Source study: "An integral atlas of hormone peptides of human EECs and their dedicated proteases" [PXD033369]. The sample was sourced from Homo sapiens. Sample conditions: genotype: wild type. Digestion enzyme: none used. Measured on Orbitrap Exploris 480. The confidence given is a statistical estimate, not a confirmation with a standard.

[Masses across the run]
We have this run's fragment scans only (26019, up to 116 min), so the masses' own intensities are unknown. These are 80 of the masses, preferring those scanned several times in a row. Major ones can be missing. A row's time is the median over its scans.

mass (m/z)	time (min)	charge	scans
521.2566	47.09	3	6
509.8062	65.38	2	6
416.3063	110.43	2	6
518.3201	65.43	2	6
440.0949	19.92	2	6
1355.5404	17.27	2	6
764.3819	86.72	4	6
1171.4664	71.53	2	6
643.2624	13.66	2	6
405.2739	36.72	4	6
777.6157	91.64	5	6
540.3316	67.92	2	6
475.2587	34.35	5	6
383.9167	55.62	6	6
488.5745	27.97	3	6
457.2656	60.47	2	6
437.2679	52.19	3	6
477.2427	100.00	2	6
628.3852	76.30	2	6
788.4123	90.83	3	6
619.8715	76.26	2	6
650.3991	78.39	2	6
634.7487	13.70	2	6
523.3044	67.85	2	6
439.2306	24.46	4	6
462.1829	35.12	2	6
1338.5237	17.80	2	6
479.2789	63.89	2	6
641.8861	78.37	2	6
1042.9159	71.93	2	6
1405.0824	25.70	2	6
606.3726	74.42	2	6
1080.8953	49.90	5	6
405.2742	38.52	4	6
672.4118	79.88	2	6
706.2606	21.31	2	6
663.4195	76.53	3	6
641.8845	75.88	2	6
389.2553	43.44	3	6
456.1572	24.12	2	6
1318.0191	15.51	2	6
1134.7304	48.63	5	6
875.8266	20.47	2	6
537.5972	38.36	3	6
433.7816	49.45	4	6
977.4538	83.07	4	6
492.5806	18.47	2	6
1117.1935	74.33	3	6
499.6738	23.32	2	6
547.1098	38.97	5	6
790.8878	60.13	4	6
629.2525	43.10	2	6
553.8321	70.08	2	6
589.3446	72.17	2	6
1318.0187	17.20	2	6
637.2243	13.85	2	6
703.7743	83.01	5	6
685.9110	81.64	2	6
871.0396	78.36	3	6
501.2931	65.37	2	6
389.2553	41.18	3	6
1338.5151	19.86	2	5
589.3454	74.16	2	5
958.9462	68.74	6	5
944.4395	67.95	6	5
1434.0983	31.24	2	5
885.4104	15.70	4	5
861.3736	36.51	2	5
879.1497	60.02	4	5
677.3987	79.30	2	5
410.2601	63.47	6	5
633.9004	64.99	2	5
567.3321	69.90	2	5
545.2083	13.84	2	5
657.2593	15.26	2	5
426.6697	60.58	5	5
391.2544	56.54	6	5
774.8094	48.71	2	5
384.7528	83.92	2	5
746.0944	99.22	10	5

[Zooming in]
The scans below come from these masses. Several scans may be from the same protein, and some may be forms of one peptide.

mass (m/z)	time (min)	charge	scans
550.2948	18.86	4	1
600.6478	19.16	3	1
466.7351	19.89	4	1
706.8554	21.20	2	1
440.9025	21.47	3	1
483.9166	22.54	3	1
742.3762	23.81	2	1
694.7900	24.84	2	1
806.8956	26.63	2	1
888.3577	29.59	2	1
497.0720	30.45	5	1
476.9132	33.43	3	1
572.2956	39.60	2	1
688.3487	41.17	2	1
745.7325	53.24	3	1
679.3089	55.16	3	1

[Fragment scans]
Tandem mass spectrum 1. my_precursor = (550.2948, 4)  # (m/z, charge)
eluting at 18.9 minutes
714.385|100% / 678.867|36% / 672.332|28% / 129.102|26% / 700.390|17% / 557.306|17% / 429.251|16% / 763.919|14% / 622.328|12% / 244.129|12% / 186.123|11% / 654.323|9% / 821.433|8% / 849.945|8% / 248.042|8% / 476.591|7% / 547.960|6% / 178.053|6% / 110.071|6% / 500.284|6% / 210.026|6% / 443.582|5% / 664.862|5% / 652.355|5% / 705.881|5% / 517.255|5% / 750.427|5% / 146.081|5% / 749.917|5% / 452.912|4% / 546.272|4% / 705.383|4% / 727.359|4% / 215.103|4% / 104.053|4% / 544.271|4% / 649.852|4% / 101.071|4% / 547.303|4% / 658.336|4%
Best match: EIRKGESRSEALAVDGAGKPGA (prob. 0.90)
Identified fragments: internal KG 186.123 | internal VD 215.103 | y3 244.129 | y5 429.251 | b12+++ 452.912 | b13+++ 476.591 | y6 500.284 | b15+++ 547.960 | y7 557.306 | b11++ 622.328 | b19+++ 652.355 | y8-H2O 654.323 | y8 672.332 | b12++ 678.867 | b13-H2O++ 705.383 | b13-H2O++ iso1 705.881 | b13++ 714.385 | b14++ 763.919 | b15++ 821.433 | b16++ 849.945

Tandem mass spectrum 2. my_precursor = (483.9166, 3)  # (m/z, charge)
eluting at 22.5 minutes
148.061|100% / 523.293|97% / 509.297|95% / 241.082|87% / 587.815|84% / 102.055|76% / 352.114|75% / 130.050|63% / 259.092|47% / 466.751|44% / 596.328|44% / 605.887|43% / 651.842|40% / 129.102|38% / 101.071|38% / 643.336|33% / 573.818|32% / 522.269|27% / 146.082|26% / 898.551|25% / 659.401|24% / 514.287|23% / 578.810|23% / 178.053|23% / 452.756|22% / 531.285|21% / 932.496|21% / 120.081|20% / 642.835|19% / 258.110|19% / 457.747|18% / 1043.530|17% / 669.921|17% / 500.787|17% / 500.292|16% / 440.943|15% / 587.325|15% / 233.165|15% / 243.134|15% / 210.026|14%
Best match: LFRGGKSGELEQE (prob. 0.90)
Identified fragments: Imm-Q 101.071 | Imm-E 102.055 | Imm-F 120.081 | y1-H2O 130.050 | y1 148.061 | a2 233.165 | internal EL 243.134 | y2-H2O 258.110 | y2-NH3 259.092 | b9-H2O++ 457.747 | b9++ 466.751 | b10++ 523.293 | b11-H2O++ 578.810 | b11++ 587.815 | b12-H2O++ 642.835 | b12-NH3++ 643.336 | b12++ 651.842 | b6 659.401 | b9 932.496

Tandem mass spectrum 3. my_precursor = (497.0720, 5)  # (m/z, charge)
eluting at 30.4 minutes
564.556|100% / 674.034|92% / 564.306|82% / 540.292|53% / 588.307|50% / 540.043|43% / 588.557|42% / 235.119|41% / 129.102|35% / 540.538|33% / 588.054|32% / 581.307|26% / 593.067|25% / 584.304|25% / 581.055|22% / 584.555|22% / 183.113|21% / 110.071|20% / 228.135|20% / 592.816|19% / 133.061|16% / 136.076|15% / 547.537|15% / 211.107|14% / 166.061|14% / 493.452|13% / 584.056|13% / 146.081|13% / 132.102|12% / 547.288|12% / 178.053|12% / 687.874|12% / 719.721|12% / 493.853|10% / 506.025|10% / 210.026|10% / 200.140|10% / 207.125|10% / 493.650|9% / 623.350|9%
Best match: LNPHPSLGYKEIRKGESRSEAL (prob. 0.90)
Identified fragments: Imm-H 110.071 | y1 132.102 | Imm-Y 136.076 | a2 200.140 | b2-NH3 211.107 | b2 228.135 | y11++ 623.350 | y18+++ 674.034 | y12++ 687.874 | y19+++ 719.721

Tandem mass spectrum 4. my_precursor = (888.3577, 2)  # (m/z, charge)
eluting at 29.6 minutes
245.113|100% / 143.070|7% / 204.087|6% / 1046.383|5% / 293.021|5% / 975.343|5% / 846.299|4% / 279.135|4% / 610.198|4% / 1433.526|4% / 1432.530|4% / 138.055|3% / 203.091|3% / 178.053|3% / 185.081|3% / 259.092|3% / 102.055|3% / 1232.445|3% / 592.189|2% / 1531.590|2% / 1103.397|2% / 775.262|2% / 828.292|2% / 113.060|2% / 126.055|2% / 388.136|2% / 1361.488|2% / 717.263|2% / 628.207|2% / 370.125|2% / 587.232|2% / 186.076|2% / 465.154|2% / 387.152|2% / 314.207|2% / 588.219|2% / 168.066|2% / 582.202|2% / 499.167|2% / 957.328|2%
Best match: EEEEEEAEAGEEAVPE (prob. 0.99)
Identified fragments: a1 102.055 | y2 245.113 | b2 259.092 | b3-H2O 370.125 | internal EAGE 387.152 | b3 388.136 | b4-H2O 499.167 | b5-H2O 628.207 | b6 775.262 | b7-H2O 828.292 | b7 846.299 | b8-H2O 957.328 | b8 975.343 | b9 1046.383 | b10 1103.397 | b11 1232.445 | b12 1361.488 | b13 1432.530 | b13 iso1 1433.526 | b14 1531.590

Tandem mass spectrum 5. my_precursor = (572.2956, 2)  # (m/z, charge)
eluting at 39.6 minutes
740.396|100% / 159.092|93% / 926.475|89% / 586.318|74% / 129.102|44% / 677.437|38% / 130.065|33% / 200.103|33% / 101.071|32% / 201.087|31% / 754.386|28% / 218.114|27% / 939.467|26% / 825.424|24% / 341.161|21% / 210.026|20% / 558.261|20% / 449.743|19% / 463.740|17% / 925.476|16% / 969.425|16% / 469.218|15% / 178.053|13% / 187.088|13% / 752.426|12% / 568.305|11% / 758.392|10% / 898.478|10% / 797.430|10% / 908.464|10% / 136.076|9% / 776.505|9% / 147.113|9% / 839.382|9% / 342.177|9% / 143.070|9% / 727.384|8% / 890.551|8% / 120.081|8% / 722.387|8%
Best match: KGLSAEPGWQA (prob. 0.90)
Identified fragments: Imm-Q 101.071 | Imm-W 159.092 | y2-H2O 200.103 | y2-NH3 201.087 | y2 218.114 | internal PGW 341.161 | b9++ 463.740 | internal PGWQ 469.218 | y5 558.261 | b6-H2O 568.305 | b6 586.318 | b8-H2O 722.387 | b8 740.396 | a9 898.478 | b9-H2O 908.464 | b9 926.475

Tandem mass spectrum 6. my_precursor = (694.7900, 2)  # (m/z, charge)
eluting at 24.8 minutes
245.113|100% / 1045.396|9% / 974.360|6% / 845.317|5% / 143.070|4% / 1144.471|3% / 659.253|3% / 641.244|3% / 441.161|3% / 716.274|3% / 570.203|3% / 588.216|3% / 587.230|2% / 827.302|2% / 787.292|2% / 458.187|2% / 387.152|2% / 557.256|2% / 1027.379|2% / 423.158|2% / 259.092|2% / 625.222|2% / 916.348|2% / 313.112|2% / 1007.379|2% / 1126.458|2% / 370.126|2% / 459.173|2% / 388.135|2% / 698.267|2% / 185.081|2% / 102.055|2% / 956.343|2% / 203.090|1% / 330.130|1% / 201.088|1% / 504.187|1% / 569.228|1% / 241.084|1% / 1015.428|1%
Compared with scan 4, the neutral mass is about 387.14 Da lighter. Shared peaks include scan 4's b2, b3 and y2. Shifted by that mass: that scan's b7 to 459.173 (b4 here), b8 to 588.216 (b5 here), b9 to 659.253 (b6 here), b10 to 716.274 (b7 here), b11 to 845.317 (b8 here).
Best match: EEEAEAGEEAVPE (prob. 0.99)
Identified fragments: a1 102.055 | internal EA 201.088 | b2-H2O 241.084 | y2 245.113 | b2 259.092 | internal EEA 330.130 | b3-H2O 370.126 | internal EAGE 387.152 | b3 388.135 | b4-H2O 441.161 | b4 459.173 | b5-H2O 570.203 | b5 588.216 | b6-H2O 641.244 | b6 659.253 | b7-H2O 698.267 | b7 716.274 | b8-H2O 827.302 | b8 845.317 | b9-H2O 956.343 | b9 974.360 | b10-H2O 1027.379 | b10 1045.396 | b11-H2O 1126.458 | b11 1144.471

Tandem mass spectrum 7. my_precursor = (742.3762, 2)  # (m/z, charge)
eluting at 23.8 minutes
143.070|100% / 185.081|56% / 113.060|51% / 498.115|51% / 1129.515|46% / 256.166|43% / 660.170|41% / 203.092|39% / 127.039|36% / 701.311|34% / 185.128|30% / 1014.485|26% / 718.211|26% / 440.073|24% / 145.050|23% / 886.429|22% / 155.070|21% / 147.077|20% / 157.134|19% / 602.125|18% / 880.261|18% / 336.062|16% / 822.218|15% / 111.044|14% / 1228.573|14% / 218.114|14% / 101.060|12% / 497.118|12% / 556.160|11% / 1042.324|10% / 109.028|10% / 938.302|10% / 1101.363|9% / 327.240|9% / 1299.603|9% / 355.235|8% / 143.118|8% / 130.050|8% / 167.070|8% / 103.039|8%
Best match: ALAVDGAGKPGAEEAQ (prob. 0.99)
Identified fragments: y1-NH3 130.050 | y1 147.077 | a2 157.134 | b2 185.128 | y2 218.114 | b3 256.166 | a4 327.240 | b4 355.235 | y7 701.311 | y9 886.429 | y11 1014.485 | y12 1129.515 | y13 1228.573

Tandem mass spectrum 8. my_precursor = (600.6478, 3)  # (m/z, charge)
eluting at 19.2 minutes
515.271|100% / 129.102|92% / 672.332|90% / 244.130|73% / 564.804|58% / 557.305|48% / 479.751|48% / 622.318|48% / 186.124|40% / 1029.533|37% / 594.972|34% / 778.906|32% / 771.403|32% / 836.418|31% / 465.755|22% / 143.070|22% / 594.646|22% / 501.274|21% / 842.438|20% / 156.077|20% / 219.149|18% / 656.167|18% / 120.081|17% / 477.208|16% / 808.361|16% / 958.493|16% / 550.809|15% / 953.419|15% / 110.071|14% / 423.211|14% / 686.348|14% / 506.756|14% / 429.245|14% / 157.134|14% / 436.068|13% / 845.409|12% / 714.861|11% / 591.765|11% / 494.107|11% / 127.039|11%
Against scan 1, this peptide measures about 398.23 Da lighter. Shared peaks include that scan's y3, y5, y7 and y8. Shifted by that mass, divided by the ion's charge: scan 1's b11++ to 423.211 (b8++ here), b12++ to 479.751 (b9++ here), b13++ to 515.271 (b10++ here), b14++ to 564.804 (b11++ here), b15++ to 622.318 (b12++ here).
Best match: KGESRSEALAVDGAGKPGA (prob. 0.99)
Identified fragments: b2 186.124 | y3 244.130 | b8++ 423.211 | y5 429.245 | b9++ 479.751 | b10-NH3++ 506.756 | b10++ 515.271 | y7 557.305 | b11++ 564.804 | parent-H2O+++ 594.646 | parent-NH3+++ 594.972 | b12++ 622.318 | y8 672.332 | b14++ 686.348 | b15++ 714.861 | y9 771.403 | b16++ 778.906 | y18++ 836.418 | y10 842.438 | b8 845.409 | b9 958.493 | b10 1029.533

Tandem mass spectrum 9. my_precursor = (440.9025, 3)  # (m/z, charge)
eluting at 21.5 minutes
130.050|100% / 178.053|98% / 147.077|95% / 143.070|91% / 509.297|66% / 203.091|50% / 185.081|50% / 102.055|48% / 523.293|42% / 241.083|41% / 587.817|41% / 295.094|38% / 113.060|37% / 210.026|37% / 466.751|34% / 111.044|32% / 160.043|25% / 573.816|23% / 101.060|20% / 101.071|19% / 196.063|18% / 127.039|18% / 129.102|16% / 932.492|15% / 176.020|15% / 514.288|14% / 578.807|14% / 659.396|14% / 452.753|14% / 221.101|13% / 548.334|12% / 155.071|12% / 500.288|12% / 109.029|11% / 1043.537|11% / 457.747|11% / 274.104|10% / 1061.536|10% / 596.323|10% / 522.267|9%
Against scan 2, the neutral mass is about 129.04 Da lighter. Recurring here: that scan's b6, b9, b9++, b10++ and b11++.
Best match: LFRGGKSGELEQ (prob. 0.90)
Identified fragments: Imm-Q 101.071 | Imm-E 102.055 | y1-NH3 130.050 | y1 147.077 | internal SGE 274.104 | b9-H2O++ 457.747 | b9++ 466.751 | b10-H2O++ 514.288 | y10-NH3++ 522.267 | b10++ 523.293 | b11-H2O++ 578.807 | b11++ 587.817 | b6 659.396 | b9 932.492

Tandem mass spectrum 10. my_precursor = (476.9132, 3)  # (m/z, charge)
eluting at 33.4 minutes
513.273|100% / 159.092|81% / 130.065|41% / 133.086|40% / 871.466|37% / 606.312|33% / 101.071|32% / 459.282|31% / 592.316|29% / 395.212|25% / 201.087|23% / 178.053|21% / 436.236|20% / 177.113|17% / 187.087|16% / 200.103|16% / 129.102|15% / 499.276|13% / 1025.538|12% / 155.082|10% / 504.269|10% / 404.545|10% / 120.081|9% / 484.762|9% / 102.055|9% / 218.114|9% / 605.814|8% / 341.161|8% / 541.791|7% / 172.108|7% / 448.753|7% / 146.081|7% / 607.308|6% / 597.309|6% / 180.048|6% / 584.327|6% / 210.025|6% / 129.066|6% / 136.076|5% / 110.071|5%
Relative to scan 5, the neutral mass is about 285.14 Da heavier. Shared peaks include that scan's y2. Moved by the same mass, divided by the ion's charge: scan 5's b6 to 871.466 (b8 here), b8 to 1025.538 (b10 here), b9++ to 606.312 (b11++ here).
Best match: REKGLSAEPGWQA (prob. 0.90)
Identified fragments: Imm-Q 101.071 | Imm-E 102.055 | internal PG 155.082 | Imm-W 159.092 | y2-H2O 200.103 | y2-NH3 201.087 | y2 218.114 | internal PGW 341.161 | b8++ 436.236 | b9++ 484.762 | b10-H2O++ 504.269 | b10++ 513.273 | b11-H2O++ 597.309 | b11++ 606.312 | b8 871.466 | b10 1025.538

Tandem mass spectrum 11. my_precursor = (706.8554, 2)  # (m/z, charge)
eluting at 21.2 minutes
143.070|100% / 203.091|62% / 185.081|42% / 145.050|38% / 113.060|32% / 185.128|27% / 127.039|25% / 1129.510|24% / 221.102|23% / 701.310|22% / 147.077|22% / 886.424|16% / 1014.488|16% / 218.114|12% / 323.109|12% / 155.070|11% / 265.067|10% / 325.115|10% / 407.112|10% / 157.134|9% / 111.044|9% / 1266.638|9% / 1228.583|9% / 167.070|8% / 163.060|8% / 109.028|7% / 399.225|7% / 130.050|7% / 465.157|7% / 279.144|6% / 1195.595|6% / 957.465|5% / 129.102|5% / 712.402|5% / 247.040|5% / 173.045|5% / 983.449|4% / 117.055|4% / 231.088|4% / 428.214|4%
Against scan 7, the neutral mass is about 71.04 Da lighter. Recurring here: that scan's y1, y2, y7, y9, y11, y12 and y13. Shifted by that mass: scan 7's b3 to 185.128 (b2 here).
Best match: LAVDGAGKPGAEEAQ (prob. 0.99)
Identified fragments: y1-NH3 130.050 | y1 147.077 | a2 157.134 | b2 185.128 | y2 218.114 | b4 399.225 | y7 701.310 | b8 712.402 | y9 886.424 | y10 957.465 | y11 1014.488 | y12 1129.510 | b13 1195.595 | y13 1228.583 | b14 1266.638

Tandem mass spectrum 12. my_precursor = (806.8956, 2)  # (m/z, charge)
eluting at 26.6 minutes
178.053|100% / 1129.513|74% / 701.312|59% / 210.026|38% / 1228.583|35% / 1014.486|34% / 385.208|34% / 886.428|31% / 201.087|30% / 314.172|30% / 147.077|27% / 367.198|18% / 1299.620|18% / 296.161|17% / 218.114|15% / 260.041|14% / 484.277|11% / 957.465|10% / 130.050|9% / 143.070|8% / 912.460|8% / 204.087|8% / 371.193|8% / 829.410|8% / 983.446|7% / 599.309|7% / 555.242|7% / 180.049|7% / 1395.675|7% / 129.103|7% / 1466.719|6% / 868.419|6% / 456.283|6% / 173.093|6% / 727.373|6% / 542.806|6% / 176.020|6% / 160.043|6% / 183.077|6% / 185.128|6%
Against scan 7, this peptide measures about 129.04 Da heavier. Recurring here: that scan's y1, y2, y7, y9, y11, y12 and y13. Shifted by that mass: that scan's b2 to 314.172 (b3 here), b3 to 385.208 (b4 here), b4 to 484.277 (b5 here).
Best match: EALAVDGAGKPGAEEAQ (prob. 0.99)
Identified fragments: y1-NH3 130.050 | y1 147.077 | a2 173.093 | b2-H2O 183.077 | internal AL 185.128 | b2 201.087 | y2 218.114 | b3-H2O 296.161 | b3 314.172 | b4-H2O 367.198 | b4 385.208 | a5 456.283 | b5 484.277 | internal PGAEEA 555.242 | b6 599.309 | y7 701.312 | y8 829.410 | y9-H2O 868.419 | y9 886.428 | y10 957.465 | y11 1014.486 | y12 1129.513 | y13 1228.583 | y14 1299.620 | b15 1395.675 | b16 1466.719

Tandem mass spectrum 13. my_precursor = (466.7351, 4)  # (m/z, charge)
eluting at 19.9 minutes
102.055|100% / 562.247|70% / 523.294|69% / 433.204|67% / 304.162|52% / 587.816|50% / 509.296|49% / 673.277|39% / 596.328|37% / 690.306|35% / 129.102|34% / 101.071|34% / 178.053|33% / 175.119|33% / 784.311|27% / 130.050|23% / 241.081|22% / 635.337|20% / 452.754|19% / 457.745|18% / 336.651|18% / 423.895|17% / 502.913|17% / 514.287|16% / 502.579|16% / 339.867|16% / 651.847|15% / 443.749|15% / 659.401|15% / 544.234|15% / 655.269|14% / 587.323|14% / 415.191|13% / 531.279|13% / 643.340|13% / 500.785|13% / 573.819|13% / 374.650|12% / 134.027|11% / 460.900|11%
Relative to scan 2, this peptide measures about 414.18 Da heavier. Recurring here: that scan's b6, b10++, b11++ and b12++. Moved by the same mass: that scan's y1 to 562.247 (y4 here).
Best match: LFRGGKSGELEQEEER (prob. 0.90)
Identified fragments: Imm-Q 101.071 | Imm-E 102.055 | y1 175.119 | y2 304.162 | y5-H2O++ 336.651 | y3-H2O 415.191 | y3 433.204 | b9-H2O++ 457.745 | b10++ 523.294 | y4-H2O 544.234 | y4 562.247 | b11++ 587.816 | b12++ 651.847 | b6 659.401 | y5-NH3 673.277 | y5 690.306

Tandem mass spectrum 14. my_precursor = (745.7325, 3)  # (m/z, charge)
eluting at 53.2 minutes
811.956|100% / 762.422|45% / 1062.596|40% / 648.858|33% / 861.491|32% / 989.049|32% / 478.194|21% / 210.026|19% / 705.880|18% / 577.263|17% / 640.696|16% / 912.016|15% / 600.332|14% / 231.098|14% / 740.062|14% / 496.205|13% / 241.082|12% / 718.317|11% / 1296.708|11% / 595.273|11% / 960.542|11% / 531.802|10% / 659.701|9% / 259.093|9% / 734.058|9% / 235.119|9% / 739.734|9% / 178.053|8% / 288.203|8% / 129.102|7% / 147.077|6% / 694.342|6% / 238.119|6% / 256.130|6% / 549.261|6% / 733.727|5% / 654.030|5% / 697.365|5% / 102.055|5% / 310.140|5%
Best match: EEGPTVVLNPHPSLGYKEIR (prob. 0.99)
Identified fragments: a1 102.055 | a2 231.098 | internal PH 235.119 | internal GPT-H2O 238.119 | b2-H2O 241.082 | internal GPT 256.130 | b2 259.093 | y2 288.203 | b5-H2O 496.205 | y9++ 531.802 | b6-H2O 595.273 | y10++ 600.332 | y17+++ 640.696 | y11++ 648.858 | y18+++ 659.701 | b7-H2O 694.342 | y12-NH3++ 697.365 | y12++ 705.880 | parent-H2O+++ 739.734 | parent-NH3+++ 740.062 | y13++ 762.422 | y14++ 811.956 | y15++ 861.491 | y16++ 912.016 | y17++ 960.542 | y18++ 989.049 | y9 1062.596 | y11 1296.708

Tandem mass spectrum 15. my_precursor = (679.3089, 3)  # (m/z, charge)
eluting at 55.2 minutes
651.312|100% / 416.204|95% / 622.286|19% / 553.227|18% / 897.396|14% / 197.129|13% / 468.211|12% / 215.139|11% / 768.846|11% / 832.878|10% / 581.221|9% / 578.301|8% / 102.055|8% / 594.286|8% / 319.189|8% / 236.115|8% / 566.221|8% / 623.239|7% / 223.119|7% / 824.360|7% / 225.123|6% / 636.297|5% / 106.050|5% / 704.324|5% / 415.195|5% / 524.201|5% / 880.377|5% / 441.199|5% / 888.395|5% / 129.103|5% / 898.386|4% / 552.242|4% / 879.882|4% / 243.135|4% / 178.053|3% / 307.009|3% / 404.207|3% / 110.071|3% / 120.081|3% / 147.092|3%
Best match: ELEQEEERLSKEWEDS (prob. 0.90)
Identified fragments: a1 102.055 | y1 106.050 | a2 215.139 | b2-H2O 225.123 | b2 243.135 | internal EER 415.195 | y15+++ 636.297 | y11++ 704.324 | y12++ 768.846 | y13-NH3++ 824.360 | y13++ 832.878 | y7 880.377 | y14-H2O++ 888.395 | y14++ 897.396

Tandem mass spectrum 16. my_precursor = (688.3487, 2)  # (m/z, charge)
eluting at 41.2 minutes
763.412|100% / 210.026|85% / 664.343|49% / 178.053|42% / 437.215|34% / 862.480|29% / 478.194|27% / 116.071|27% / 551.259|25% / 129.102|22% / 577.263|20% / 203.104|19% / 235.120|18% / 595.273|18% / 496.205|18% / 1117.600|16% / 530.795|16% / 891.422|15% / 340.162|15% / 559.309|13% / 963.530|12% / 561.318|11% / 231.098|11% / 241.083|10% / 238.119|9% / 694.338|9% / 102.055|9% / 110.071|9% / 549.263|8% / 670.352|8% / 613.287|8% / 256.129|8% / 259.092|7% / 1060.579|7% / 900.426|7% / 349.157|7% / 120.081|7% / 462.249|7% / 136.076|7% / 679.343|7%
Relative to scan 14, the neutral mass is about 859.49 Da lighter. The peaks in common include scan 14's b2. Moved by the same mass, divided by the ion's charge: scan 14's y9 to 203.104 (y2 here), y11 to 437.215 (y4 here), y17++ to 530.795 (y10++ here), y18++ to 559.309 (y11++ here).
Best match: EEGPTVVLNPHPS (prob. 0.99)
Identified fragments: a1 102.055 | Imm-H 110.071 | y2 203.104 | a2 231.098 | internal PH 235.120 | internal GPT-H2O 238.119 | b2-H2O 241.083 | internal GPT 256.129 | b2 259.092 | y3 340.162 | y4 437.215 | internal LNPH 462.249 | b5-H2O 496.205 | y10++ 530.795 | y5 551.259 | y11++ 559.309 | b6-H2O 595.273 | b6 613.287 | y6 664.343 | parent-H2O++ 679.343 | b7-H2O 694.338 | y7 763.412 | y8 862.480 | y9 963.530 | y10 1060.579 | y11 1117.600

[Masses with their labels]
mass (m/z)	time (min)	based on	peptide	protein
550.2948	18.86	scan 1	EIRKGESRSEALAVDGAGKPGA	CHGA
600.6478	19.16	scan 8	KGESRSEALAVDGAGKPGA	CHGA
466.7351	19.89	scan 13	LFRGGKSGELEQEEER	CHGA
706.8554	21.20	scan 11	LAVDGAGKPGAEEAQ	CHGA
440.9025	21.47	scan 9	LFRGGKSGELEQ	CHGA
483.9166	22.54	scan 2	LFRGGKSGELEQE	CHGA
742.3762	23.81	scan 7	ALAVDGAGKPGAEEAQ	CHGA
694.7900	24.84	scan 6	EEEAEAGEEAVPE	CHGA
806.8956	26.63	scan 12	EALAVDGAGKPGAEEAQ	CHGA
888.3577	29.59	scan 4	EEEEEEAEAGEEAVPE	CHGA
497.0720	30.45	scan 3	LNPHPSLGYKEIRKGESRSEAL	CHGA
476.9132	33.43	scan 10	REKGLSAEPGWQA	CHGA
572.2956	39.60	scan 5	KGLSAEPGWQA	CHGA
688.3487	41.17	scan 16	EEGPTVVLNPHPS	CHGA
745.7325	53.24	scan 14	EEGPTVVLNPHPSLGYKEIR	CHGA
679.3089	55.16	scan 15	ELEQEEERLSKEWEDS	CHGA

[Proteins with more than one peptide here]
- Scans 1, 2, 3, 4, 5, 6, 7, 8, 9, 10, 11, 12, 13, 14, 15 and 16: 16 peptides of Chromogranin-A (CHGA, P10645). These scans cover residues 213-225, 231-289 and 316-339 of its 457 residues.